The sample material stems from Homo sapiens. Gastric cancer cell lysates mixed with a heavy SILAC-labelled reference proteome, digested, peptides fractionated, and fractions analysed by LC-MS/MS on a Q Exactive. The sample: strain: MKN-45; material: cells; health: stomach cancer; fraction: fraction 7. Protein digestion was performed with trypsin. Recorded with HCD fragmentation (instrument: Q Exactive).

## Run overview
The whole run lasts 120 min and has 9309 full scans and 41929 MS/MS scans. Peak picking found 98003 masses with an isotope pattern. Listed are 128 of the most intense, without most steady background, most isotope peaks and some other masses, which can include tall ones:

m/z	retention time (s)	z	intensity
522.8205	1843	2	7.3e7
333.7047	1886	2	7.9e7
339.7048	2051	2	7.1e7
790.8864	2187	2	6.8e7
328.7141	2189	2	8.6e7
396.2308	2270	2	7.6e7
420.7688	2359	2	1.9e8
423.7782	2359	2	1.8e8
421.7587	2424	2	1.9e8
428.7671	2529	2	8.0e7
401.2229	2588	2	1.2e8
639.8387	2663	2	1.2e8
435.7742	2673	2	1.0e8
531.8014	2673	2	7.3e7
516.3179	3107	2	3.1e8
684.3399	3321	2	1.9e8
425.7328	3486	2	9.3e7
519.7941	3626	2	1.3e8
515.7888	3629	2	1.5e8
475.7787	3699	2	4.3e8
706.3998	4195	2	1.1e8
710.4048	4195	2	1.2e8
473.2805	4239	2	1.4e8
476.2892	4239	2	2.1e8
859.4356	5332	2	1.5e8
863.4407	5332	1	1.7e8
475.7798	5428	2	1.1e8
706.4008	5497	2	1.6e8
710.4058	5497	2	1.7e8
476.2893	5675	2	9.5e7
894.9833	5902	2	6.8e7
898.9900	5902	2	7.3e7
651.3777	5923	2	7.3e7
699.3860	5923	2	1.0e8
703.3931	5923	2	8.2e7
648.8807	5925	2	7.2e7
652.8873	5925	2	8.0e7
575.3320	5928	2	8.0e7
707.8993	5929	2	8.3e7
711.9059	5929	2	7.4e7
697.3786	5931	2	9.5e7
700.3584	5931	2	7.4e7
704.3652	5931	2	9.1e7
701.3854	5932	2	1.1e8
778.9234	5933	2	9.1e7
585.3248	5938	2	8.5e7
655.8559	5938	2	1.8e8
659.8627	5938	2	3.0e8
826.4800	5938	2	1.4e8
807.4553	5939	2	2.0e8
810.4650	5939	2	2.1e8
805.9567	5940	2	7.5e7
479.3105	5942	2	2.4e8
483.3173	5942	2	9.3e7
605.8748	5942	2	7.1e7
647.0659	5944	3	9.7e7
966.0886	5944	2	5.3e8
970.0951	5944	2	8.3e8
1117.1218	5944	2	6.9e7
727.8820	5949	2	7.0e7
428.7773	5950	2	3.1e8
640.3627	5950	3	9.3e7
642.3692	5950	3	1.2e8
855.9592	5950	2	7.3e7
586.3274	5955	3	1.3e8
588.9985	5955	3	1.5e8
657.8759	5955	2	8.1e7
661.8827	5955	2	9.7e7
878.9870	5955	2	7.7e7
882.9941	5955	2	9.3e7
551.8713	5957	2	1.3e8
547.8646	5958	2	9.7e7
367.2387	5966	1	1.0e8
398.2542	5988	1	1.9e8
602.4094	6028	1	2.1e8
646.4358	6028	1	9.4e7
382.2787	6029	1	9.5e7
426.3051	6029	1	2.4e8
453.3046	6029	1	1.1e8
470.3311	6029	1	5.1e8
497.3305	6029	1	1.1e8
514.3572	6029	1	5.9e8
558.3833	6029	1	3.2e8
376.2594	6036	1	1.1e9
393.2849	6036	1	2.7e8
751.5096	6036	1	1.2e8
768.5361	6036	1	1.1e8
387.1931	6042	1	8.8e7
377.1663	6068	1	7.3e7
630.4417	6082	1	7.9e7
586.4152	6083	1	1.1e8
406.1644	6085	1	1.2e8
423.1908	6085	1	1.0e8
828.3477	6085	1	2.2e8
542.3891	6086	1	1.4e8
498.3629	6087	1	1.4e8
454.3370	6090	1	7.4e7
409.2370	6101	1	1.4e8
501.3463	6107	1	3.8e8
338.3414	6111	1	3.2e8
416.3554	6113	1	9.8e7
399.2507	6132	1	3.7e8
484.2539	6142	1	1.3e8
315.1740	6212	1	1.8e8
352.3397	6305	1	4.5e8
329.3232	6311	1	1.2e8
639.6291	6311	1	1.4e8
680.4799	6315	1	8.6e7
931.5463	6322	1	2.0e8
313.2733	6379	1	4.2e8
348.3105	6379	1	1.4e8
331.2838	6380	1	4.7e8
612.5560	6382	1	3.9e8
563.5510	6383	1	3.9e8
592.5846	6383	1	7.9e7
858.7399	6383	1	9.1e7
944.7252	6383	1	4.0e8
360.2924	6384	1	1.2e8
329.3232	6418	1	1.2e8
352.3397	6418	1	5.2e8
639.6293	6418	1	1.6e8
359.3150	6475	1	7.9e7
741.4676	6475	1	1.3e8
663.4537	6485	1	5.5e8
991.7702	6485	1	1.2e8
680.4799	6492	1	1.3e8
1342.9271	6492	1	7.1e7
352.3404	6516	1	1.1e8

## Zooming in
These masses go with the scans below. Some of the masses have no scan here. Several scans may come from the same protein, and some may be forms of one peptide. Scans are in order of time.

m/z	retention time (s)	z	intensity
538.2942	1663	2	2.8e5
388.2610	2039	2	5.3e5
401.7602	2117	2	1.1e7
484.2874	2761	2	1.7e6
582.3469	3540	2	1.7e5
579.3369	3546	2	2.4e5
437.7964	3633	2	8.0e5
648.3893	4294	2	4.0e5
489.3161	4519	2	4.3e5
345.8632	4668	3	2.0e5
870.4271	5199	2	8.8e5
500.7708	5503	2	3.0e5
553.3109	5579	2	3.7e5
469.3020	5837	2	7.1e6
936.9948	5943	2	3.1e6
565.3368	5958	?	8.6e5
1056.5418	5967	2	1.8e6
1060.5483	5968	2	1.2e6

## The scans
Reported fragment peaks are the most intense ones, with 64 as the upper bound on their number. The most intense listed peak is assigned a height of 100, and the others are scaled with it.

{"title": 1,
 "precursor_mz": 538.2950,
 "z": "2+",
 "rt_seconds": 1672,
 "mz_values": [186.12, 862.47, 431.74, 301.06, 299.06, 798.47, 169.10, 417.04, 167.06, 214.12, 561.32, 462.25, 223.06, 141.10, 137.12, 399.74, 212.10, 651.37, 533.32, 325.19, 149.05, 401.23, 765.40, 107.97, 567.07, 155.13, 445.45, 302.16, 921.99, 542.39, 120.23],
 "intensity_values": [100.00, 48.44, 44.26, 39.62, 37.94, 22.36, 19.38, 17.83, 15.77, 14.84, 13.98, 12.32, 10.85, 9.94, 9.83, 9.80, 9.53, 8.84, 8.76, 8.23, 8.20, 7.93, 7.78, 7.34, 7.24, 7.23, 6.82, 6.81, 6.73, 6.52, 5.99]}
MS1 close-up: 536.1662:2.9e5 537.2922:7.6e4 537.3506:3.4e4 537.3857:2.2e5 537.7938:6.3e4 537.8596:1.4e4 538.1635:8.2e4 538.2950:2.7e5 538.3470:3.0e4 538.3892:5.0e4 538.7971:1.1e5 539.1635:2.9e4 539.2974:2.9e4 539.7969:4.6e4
Fragment ions: 137.12 is y1-H2O, 155.13 is y1, 186.12 is a2, 212.10 is int(PN), 214.12 is b2, 302.16 is y2, 325.19 is int(PNL), 399.74 is y7-CH4SO^2+, 401.23 is y3, 431.74 is y7^2+, 462.25 is int(PNLH), 561.32 is int(PNLHV), 651.37 is y5, 798.47 is y7-CH4SO, 862.47 is y7
Peptide matches:
  NVPNLHVM(ox)K(+8) (prob. 99%)
Source protein: Small ribosomal subunit protein eS10 (RPS10, P46783) (or a close relative)

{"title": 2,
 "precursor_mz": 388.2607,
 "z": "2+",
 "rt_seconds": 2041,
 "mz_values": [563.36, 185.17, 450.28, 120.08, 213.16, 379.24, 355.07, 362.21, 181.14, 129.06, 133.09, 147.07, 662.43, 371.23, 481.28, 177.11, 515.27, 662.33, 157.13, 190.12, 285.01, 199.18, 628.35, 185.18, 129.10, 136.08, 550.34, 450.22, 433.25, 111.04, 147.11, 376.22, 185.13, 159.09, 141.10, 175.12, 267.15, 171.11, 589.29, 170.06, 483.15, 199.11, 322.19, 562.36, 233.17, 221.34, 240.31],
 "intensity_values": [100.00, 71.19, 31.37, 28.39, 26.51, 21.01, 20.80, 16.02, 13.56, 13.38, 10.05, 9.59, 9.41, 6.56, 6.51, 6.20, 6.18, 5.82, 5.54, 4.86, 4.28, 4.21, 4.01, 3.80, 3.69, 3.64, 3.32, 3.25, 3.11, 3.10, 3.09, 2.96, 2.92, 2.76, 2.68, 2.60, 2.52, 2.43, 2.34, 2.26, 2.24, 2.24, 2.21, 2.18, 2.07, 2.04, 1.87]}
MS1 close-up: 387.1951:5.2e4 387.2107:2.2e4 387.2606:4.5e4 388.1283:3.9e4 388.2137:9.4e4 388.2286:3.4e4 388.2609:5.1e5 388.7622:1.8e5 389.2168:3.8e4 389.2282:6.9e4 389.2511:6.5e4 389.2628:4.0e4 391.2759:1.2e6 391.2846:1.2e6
Fragment ions: 157.13 is int(LA-CO), 171.11 is int(TP-CO), 181.14 is y1, 185.13 is int(LA), 185.17 is a2, 199.11 is int(TP), 213.16 is b2, 362.21 is y3-NH3, 379.24 is y3, 433.25 is y4-NH3, 450.28 is y4, 563.36 is y5, 662.43 is y6
Peptide matches:
  IVLATPR(+6) (prob. 99%)
Source protein: Mis18-binding protein 1 (MIS18BP1, Q6P0N0)

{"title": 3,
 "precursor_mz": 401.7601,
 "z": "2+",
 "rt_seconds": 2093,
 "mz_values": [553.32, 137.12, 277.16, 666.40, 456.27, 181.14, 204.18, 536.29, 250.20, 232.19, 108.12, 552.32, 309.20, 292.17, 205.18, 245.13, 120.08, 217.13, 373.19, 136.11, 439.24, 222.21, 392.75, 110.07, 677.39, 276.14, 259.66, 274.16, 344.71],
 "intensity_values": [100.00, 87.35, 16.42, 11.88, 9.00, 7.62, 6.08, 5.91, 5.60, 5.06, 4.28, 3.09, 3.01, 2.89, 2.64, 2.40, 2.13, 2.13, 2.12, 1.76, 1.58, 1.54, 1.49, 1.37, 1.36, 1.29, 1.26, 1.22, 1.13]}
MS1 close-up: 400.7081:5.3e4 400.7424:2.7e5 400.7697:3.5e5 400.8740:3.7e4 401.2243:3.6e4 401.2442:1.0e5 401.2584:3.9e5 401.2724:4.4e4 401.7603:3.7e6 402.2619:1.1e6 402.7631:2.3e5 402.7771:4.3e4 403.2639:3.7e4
Fragment ions: 137.12 is y1-H2O, 222.21 is a2, 250.20 is b2, 277.16 is y5^2+, 439.24 is y4-NH3, 456.27 is y4, 536.29 is y5-NH3, 553.32 is y5, 666.40 is y6
Peptide matches:
  K(+8)LPIGMK(+8) (prob. 65%)
Source protein: AP-3 complex subunit beta-1 (AP3B1, O00203), if the peptide is right

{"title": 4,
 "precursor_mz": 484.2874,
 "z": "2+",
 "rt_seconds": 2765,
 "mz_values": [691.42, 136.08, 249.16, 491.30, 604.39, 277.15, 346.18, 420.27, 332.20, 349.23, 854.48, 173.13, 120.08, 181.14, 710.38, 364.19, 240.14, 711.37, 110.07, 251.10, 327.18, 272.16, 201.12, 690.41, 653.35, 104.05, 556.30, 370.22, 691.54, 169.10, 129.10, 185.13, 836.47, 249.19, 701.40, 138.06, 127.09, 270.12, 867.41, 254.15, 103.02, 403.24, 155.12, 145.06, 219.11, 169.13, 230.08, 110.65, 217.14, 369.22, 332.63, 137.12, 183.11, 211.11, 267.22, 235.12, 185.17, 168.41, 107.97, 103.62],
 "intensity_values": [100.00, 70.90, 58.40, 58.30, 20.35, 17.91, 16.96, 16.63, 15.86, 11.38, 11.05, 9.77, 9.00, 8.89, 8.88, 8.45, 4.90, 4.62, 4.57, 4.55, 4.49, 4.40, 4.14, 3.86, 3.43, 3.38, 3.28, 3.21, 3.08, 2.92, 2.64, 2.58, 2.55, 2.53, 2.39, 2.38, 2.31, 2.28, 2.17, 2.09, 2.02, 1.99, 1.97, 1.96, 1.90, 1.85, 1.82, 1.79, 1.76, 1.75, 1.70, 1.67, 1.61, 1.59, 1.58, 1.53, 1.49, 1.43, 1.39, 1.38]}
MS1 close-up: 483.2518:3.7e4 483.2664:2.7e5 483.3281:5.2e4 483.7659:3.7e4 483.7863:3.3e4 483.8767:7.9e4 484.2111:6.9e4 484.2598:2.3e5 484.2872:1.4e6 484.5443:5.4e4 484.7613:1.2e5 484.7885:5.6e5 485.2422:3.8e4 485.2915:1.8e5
Fragment ions: 136.08 is imm Y, 169.10 is int(AP), 173.13 is int(SI-CO), 181.14 is y1, 183.11 is int(SI-H2O), 185.13 is int(IA), 201.12 is int(SI), 240.14 is int(AAP), 249.16 is a2, 251.10 is int(YS), 254.15 is int(SIA-H2O), 272.16 is int(SIA), 277.15 is b2, 332.20 is y3-NH3, 346.18 is b3-H2O, 349.23 is y3, 364.19 is b3, 403.24 is y4-NH3, 420.27 is y4, 491.30 is y5, 604.39 is y6, 691.42 is y7, 836.47 is y8-H2O, 854.48 is y8
Peptide matches:
  LYSIAAPAR(+6) (prob. 99%)
Source protein: Lysophosphatidylserine lipase ABHD12 (ABHD12, Q8N2K0)

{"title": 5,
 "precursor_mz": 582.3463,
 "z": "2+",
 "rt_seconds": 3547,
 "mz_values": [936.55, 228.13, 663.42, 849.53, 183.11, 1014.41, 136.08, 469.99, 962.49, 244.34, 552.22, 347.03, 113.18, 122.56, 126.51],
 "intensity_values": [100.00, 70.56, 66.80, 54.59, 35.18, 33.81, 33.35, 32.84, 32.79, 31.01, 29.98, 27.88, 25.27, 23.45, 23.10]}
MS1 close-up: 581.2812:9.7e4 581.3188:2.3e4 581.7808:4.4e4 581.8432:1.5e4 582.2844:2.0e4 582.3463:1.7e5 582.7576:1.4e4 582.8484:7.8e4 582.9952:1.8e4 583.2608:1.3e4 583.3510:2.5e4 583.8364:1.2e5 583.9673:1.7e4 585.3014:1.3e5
Fragment ions: 228.13 is b2, 663.42 is y6, 849.53 is y8, 936.55 is y9
Peptide matches:
  LNSSVQLAGLR(+6) (prob. 85%)
Source protein: Armadillo repeat-containing X-linked protein 3 (ARMCX3, Q9UH62)

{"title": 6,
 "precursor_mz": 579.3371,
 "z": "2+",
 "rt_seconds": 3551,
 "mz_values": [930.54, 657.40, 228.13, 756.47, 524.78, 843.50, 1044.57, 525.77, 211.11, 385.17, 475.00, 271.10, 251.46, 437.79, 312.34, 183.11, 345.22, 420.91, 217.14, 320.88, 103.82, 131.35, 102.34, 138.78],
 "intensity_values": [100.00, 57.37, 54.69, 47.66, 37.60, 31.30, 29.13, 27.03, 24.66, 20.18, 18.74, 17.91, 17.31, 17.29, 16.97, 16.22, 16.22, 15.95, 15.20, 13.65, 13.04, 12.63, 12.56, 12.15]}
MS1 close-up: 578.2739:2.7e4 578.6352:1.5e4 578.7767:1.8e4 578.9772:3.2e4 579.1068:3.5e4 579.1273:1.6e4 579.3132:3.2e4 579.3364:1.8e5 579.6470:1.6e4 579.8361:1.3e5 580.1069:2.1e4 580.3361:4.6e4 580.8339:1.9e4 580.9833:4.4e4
Relative to scan 5, this peptide measures about 6.02 Da lighter. Recurring here: scan 5's b2. Moved by the same mass: that scan's y6 to 657.40, y8 to 843.50, y9 to 930.54.
Fragment ions: 211.11 is b2-NH3, 228.13 is b2, 345.22 is y3, 385.17 is b4-NH3, 657.40 is y6, 756.47 is y7, 843.50 is y8, 930.54 is y9, 1044.57 is y10
Peptide matches:
  LNSSVQLAGLR (prob. 99%)
Source protein: Armadillo repeat-containing X-linked protein 3 (ARMCX3, Q9UH62)

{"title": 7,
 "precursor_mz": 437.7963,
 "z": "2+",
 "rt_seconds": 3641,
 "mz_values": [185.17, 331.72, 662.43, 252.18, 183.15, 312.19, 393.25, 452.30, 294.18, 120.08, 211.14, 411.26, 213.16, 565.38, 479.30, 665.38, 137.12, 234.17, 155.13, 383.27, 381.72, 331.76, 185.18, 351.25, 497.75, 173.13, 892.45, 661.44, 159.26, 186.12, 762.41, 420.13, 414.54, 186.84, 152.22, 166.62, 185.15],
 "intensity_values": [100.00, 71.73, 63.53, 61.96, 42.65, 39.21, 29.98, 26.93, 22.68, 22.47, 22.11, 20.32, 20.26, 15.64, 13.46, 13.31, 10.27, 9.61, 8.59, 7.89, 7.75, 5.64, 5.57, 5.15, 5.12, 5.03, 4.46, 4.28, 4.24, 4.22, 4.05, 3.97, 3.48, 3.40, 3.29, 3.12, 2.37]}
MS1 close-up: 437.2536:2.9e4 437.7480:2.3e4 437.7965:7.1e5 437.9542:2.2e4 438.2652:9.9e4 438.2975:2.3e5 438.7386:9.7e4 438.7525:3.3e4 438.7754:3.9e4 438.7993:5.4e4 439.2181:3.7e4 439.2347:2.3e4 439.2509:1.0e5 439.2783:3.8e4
Fragment ions: 137.12 is y1-H2O, 155.13 is y1, 183.15 is int(LP-CO), 185.17 is a2, 211.14 is int(LP), 213.16 is b2, 234.17 is y2-H2O, 252.18 is y2, 294.18 is int(PIT-H2O), 312.19 is int(PIT), 331.72 is y6^2+, 351.25 is y3, 452.30 is y4, 565.38 is y5, 662.43 is y6
Peptide matches:
  VLPITVPK(+8) (prob. 99%)
Source protein: Targeting protein for Xklp2 (TPX2, Q9ULW0)

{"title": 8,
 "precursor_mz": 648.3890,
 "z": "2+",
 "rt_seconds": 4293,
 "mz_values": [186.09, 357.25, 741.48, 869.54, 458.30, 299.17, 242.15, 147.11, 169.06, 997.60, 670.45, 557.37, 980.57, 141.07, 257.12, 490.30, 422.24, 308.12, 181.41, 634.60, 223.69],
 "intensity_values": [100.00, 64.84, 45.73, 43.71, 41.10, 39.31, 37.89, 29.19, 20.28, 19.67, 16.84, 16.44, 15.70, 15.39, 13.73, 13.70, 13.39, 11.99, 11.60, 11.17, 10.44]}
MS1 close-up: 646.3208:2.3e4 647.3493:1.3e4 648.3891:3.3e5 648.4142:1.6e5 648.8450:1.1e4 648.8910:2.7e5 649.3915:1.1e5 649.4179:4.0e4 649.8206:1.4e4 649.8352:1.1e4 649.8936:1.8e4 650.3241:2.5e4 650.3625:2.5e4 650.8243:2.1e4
Fragment ions: 147.11 is y1, 169.06 is b2-NH3, 186.09 is b2, 242.15 is int(LQ), 257.12 is int(QQ), 299.17 is b3, 357.25 is y3, 458.30 is y4, 490.30 is y9-H2O^2+, 557.37 is y5, 670.45 is y6, 741.48 is y7, 869.54 is y8, 980.57 is y9-NH3, 997.60 is y9
Peptide matches:
  ANLQQAIVTPLK (prob. 99%)
Source protein: Targeting protein for Xklp2 (TPX2, Q9ULW0)

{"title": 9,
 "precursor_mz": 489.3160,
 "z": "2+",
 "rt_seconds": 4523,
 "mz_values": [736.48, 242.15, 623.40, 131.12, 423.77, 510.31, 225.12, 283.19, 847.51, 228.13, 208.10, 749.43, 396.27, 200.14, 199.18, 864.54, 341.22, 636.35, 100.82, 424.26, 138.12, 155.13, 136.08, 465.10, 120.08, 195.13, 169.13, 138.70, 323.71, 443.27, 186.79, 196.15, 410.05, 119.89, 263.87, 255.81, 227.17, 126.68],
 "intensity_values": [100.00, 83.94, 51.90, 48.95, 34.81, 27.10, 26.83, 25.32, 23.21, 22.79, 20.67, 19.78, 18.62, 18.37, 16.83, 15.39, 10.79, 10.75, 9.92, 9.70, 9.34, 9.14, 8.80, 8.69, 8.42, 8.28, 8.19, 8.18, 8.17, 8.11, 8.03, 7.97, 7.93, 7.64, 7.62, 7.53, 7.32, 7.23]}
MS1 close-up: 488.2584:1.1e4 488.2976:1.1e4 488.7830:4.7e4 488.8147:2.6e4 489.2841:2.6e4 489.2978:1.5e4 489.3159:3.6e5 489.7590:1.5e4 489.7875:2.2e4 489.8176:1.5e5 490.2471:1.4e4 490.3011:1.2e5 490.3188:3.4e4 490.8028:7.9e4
Fragment ions: 155.13 is y1, 200.14 is int(LN-CO), 225.12 is b2-NH3, 228.13 is int(LN), 242.15 is b2, 283.19 is y3, 341.22 is int(ILN), 396.27 is y4, 424.26 is y8-NH3^2+, 510.31 is y5, 623.40 is y6, 736.48 is y7, 847.51 is y8-NH3, 864.54 is y8
Peptide matches:
  LQILNLGAK(+8) (prob. 99%)
Source protein: AP-3 complex subunit beta-1 (AP3B1, O00203)

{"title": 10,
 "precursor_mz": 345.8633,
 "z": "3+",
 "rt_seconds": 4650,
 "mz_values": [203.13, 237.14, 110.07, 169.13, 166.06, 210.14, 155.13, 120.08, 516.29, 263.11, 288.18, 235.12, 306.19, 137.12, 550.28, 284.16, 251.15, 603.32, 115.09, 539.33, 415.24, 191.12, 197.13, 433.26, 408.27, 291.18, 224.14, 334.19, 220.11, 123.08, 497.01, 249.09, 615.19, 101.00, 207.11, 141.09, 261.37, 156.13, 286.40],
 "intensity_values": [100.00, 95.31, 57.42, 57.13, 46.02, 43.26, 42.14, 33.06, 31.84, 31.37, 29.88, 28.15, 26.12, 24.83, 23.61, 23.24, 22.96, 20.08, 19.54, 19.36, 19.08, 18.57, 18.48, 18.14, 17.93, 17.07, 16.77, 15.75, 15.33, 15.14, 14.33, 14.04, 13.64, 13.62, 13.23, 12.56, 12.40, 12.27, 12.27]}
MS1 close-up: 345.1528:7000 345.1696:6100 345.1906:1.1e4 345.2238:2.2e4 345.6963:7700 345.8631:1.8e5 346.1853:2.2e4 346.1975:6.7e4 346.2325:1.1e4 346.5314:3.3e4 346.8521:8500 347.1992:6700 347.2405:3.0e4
Fragment ions: 110.07 is imm H, 137.12 is y1-H2O, 155.13 is y1, 156.13 is y1 13C, 237.14 is b2, 284.16 is int(PVS), 306.19 is a3, 334.19 is b3, 415.24 is y3, 433.26 is b4, 516.29 is y4, 603.32 is y5
Peptide matches:
  VHPVSTM(ox)IK(+8) (prob. 99%)
Source protein: L-lactate dehydrogenase A chain (LDHA, P00338)

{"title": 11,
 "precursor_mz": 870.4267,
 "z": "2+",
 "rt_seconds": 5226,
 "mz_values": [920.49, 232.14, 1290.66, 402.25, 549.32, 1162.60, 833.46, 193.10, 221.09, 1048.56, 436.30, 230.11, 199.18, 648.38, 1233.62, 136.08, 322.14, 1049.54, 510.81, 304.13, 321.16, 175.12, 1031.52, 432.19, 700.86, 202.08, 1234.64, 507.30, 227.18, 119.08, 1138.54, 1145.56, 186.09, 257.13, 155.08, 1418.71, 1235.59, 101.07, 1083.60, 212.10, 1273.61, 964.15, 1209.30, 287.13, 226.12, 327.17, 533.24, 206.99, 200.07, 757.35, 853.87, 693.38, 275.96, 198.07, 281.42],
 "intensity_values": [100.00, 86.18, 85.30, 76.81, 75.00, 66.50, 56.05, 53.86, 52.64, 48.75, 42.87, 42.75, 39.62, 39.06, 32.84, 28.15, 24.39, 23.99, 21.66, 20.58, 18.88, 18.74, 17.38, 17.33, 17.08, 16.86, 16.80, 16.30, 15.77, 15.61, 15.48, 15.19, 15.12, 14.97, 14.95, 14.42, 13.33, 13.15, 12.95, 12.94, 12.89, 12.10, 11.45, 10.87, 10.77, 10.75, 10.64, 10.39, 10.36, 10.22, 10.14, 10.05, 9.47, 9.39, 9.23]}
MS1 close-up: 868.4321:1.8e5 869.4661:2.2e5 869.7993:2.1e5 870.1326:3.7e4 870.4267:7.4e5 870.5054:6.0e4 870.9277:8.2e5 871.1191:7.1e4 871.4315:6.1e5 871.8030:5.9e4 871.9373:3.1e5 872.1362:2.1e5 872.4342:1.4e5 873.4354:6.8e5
Fragment ions: 101.07 is imm Q, 136.08 is imm Y, 175.12 is y1, 186.09 is int(QG), 193.10 is a2, 212.10 is int(TQ-H2O), 221.09 is b2, 230.11 is int(TQ), 232.14 is y2, 257.13 is int(QGA), 287.13 is int(TQG), 304.13 is b3-H2O, 322.14 is b3, 402.25 is y4, 432.19 is b4-H2O, 549.32 is y5, 648.38 is y6, 700.86 is y14-H2O^2+, 833.46 is y8, 920.49 is y9, 1031.52 is y10-NH3, 1048.56 is y10, 1145.56 is y11-NH3, 1162.60 is y11, 1233.62 is y12, 1273.61 is y13-NH3, 1290.66 is y13, 1418.71 is y14
Peptide matches:
  GYTQGANQSGQVFGLGR (prob. 99%)
Source protein: Calponin-2 (CNN2, Q99439)

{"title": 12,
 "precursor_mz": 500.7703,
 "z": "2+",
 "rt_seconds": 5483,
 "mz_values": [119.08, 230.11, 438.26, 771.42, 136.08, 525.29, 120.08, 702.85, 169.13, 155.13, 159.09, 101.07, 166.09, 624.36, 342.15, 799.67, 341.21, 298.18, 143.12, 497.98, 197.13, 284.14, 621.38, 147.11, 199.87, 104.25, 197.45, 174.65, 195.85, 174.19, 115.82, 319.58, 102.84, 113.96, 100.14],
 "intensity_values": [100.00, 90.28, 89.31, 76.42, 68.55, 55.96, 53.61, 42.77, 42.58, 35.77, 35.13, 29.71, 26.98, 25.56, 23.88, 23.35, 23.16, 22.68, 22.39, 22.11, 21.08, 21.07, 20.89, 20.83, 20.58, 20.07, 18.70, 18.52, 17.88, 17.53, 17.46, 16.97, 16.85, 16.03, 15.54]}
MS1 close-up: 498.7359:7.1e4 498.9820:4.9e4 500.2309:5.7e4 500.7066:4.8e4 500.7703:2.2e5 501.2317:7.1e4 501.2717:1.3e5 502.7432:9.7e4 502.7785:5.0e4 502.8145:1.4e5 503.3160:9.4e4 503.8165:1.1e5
Fragment ions: 101.07 is imm Q, 120.08 is imm F, 155.13 is y1, 159.09 is imm W, 230.11 is b2, 284.14 is int(PW), 341.21 is y2, 438.26 is y3, 525.29 is y4, 624.36 is y5, 771.42 is y6
Peptide matches:
  TQFVSPWK(+8) (prob. 99%)
Source protein: AP-3 complex subunit beta-1 (AP3B1, O00203)

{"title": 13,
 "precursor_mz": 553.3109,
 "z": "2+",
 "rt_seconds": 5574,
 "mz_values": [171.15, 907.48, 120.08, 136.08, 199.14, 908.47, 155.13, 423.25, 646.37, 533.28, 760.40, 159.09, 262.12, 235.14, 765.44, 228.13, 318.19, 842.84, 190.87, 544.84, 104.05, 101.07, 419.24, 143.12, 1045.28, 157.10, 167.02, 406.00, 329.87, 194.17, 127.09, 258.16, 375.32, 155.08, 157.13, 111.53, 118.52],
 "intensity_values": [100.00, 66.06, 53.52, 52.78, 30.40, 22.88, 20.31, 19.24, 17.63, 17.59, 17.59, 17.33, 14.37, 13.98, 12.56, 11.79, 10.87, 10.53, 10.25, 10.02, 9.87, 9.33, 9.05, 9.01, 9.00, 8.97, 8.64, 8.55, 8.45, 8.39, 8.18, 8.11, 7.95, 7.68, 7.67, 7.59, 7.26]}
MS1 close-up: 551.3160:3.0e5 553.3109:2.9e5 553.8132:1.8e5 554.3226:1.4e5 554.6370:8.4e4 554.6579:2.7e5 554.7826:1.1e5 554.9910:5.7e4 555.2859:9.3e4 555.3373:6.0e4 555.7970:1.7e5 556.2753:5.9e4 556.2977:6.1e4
Fragment ions: 120.08 is imm F, 136.08 is imm Y, 155.13 is y1, 171.15 is a2, 199.14 is b2, 228.13 is int(NL), 262.12 is int(FN), 318.19 is y2, 419.24 is y3, 533.28 is y4, 646.37 is y5, 760.40 is y6, 907.48 is y7
Peptide matches:
  VVFNLNTYK(+8) (prob. 99%)
Source protein: Integrin alpha-2 (ITGA2, P17301)

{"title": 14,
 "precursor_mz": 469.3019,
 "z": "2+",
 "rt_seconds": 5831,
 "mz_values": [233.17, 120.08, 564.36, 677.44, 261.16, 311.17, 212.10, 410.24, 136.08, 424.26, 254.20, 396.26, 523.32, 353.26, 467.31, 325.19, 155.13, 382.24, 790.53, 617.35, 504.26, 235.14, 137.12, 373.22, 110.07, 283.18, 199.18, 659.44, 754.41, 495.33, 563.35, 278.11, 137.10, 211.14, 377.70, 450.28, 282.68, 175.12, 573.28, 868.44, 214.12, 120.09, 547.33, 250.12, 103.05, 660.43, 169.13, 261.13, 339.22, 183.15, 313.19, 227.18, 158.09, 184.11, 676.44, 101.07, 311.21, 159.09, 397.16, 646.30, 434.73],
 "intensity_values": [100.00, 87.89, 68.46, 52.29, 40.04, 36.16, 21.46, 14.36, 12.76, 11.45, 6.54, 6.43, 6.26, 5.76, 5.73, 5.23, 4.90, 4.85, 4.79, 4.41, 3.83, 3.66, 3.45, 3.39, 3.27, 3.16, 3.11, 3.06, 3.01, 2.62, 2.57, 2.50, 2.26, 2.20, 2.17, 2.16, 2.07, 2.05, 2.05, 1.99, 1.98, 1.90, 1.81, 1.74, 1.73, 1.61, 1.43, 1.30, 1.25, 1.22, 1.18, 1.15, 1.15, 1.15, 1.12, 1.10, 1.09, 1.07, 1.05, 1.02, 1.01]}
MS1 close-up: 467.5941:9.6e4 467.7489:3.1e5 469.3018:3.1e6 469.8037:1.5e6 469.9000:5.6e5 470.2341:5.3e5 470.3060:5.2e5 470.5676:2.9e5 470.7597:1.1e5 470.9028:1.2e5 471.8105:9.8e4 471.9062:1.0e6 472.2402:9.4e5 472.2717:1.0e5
Fragment ions: 120.08 is imm F, 137.12 is y1-H2O, 155.13 is y1, 183.15 is int(IP-CO), 184.11 is int(PN-CO), 199.18 is int(II-CO), 211.14 is int(IP), 212.10 is int(PN), 214.12 is int(NV), 227.18 is int(II), 233.17 is a2, 254.20 is y2, 261.16 is b2, 282.68 is y5^2+, 311.17 is int(PNV), 313.19 is int(NVV), 325.19 is int(IPN), 339.22 is y6^2+, 353.26 is y3, 410.24 is int(PNVV), 424.26 is int(IPNV), 450.28 is y4-NH3, 467.31 is y4, 547.33 is y5-NH3, 564.36 is y5, 677.44 is y6, 790.53 is y7
Peptide matches:
  FIIPNVVK(+8) (prob. 99%)
Source protein: L-lactate dehydrogenase A chain (LDHA, P00338)

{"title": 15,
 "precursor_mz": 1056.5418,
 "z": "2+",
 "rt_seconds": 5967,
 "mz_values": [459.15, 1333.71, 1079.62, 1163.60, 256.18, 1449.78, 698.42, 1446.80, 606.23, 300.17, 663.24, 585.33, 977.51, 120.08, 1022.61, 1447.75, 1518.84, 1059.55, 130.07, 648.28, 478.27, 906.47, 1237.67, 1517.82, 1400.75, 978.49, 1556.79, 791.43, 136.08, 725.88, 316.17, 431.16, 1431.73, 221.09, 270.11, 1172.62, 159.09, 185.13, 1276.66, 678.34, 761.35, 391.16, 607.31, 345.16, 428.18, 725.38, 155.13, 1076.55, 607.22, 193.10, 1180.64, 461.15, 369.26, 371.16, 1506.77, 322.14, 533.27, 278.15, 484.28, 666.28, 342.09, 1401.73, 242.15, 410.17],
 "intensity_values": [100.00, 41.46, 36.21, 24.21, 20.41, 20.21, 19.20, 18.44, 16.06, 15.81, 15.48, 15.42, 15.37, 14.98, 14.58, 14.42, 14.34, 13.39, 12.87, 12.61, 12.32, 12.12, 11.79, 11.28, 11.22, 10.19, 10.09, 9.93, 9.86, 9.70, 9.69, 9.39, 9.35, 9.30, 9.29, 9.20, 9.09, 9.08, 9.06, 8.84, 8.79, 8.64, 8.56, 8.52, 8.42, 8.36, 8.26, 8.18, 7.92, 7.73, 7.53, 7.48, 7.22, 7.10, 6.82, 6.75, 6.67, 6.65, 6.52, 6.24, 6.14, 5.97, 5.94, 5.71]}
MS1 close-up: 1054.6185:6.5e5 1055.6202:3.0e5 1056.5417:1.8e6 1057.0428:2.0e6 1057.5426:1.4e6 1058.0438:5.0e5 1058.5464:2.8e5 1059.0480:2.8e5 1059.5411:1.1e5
Fragment ions: 136.08 is imm Y, 159.09 is imm W, 193.10 is a2, 221.09 is b2, 242.15 is int(AIG), 278.15 is y2, 322.14 is b3, 345.16 is int(SWA), 391.16 is b4-H2O, 478.27 is y4, 607.31 is y5, 648.28 is b6-H2O, 666.28 is b6, 678.34 is y6, 761.35 is b7-H2O, 791.43 is y7, 906.47 is y8, 977.51 is y9, 1059.55 is y10-NH3, 1076.55 is y10, 1163.60 is y11, 1276.66 is y12, 1333.71 is y13, 1446.80 is y14, 1517.82 is y15, 1518.84 is y15 13C
Peptide matches:
  GYTSWAIGLSVADLAESIMK (prob. 99%)
Source protein: L-lactate dehydrogenase A chain (LDHA, P00338)

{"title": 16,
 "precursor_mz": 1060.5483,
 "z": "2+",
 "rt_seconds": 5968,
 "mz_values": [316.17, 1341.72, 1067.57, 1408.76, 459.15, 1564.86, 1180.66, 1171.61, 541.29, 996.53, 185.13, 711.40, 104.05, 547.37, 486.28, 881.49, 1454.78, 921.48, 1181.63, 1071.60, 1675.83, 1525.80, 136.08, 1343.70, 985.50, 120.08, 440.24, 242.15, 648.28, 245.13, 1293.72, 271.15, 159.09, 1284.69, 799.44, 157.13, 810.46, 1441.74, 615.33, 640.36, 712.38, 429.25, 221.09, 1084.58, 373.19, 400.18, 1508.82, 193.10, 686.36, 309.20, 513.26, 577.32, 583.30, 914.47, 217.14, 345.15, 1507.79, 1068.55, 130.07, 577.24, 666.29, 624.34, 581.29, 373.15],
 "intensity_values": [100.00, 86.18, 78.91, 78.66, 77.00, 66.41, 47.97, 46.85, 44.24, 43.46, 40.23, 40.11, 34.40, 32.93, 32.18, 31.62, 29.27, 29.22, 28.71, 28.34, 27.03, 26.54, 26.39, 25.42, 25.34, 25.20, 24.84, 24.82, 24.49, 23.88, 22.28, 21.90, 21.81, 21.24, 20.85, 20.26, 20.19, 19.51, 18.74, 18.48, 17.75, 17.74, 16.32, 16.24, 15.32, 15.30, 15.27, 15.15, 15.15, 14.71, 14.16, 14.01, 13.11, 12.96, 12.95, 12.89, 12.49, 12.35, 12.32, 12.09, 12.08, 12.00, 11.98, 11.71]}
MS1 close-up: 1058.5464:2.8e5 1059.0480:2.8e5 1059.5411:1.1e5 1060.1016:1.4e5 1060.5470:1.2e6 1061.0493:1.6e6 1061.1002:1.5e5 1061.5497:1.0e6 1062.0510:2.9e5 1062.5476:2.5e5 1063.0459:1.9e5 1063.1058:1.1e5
Relative to scan 15, the neutral mass is about 8.01 Da heavier. Shared peaks include scan 15's b2 and b6. Moved by the same mass: that scan's y4 to 486.28, y5 to 615.33, y6 to 686.36, y7 to 799.44, y8 to 914.47.
Fragment ions: 104.05 is imm M, 136.08 is imm Y, 159.09 is imm W, 193.10 is a2, 221.09 is b2, 242.15 is int(AIG), 345.15 is int(SWA), 486.28 is y4, 577.24 is b5-H2O, 615.33 is y5, 648.28 is b6-H2O, 666.29 is b6, 686.36 is y6, 799.44 is y7, 914.47 is y8, 985.50 is y9, 1067.57 is y10-NH3, 1084.58 is y10, 1171.61 is y11, 1284.69 is y12, 1341.72 is y13, 1454.78 is y14, 1508.82 is y15-NH3
Peptide matches:
  GYTSWAIGLSVADLAESIMK(+8) (prob. 99%)
Source protein: L-lactate dehydrogenase A chain (LDHA, P00338)

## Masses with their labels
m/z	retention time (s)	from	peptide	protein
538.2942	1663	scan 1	NVPNLHVM(ox)K(+8)	RPS10 (or a close relative)
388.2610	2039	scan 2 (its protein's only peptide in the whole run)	IVLATPR(+6)	MIS18BP1 (rests on one peptide)
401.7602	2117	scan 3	K(+8)LPIGMK(+8) (uncertain)	AP3B1, if the peptide is right
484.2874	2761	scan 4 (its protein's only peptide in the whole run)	LYSIAAPAR(+6)	ABHD12 (rests on one peptide)
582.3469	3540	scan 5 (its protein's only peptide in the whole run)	LNSSVQLAGLR(+6)	ARMCX3 (rests on one peptide)
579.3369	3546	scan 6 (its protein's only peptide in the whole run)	LNSSVQLAGLR	ARMCX3 (rests on one peptide)
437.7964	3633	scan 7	VLPITVPK(+8)	TPX2
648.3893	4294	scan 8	ANLQQAIVTPLK	TPX2
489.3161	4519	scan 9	LQILNLGAK(+8)	AP3B1
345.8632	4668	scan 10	VHPVSTM(ox)IK(+8)	LDHA
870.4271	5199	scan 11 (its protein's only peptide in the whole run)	GYTQGANQSGQVFGLGR	CNN2 (rests on one peptide)
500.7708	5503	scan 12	TQFVSPWK(+8)	AP3B1
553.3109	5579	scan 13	VVFNLNTYK(+8)	ITGA2
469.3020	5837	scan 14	FIIPNVVK(+8)	LDHA
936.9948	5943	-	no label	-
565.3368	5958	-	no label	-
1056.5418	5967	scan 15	GYTSWAIGLSVADLAESIMK	LDHA
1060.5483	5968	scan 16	GYTSWAIGLSVADLAESIMK(+8)	LDHA

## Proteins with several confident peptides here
- Scans 7 and 8: 2 peptides of Targeting protein for Xklp2 (TPX2, Q9ULW0). These scans cover residues 64-75 and 478-485 of its 747 residues.
- Scans 9 and 12: 2 peptides of AP-3 complex subunit beta-1 (AP3B1, O00203). These scans cover residues 254-261 and 534-542 of its 1094 residues. Scan 3 may belong here too.
- Scans 10, 14, 15 and 16: 3 peptides of L-lactate dehydrogenase A chain (LDHA, P00338). These scans cover residues 119-126, 246-265 and 270-278 of its 332 residues.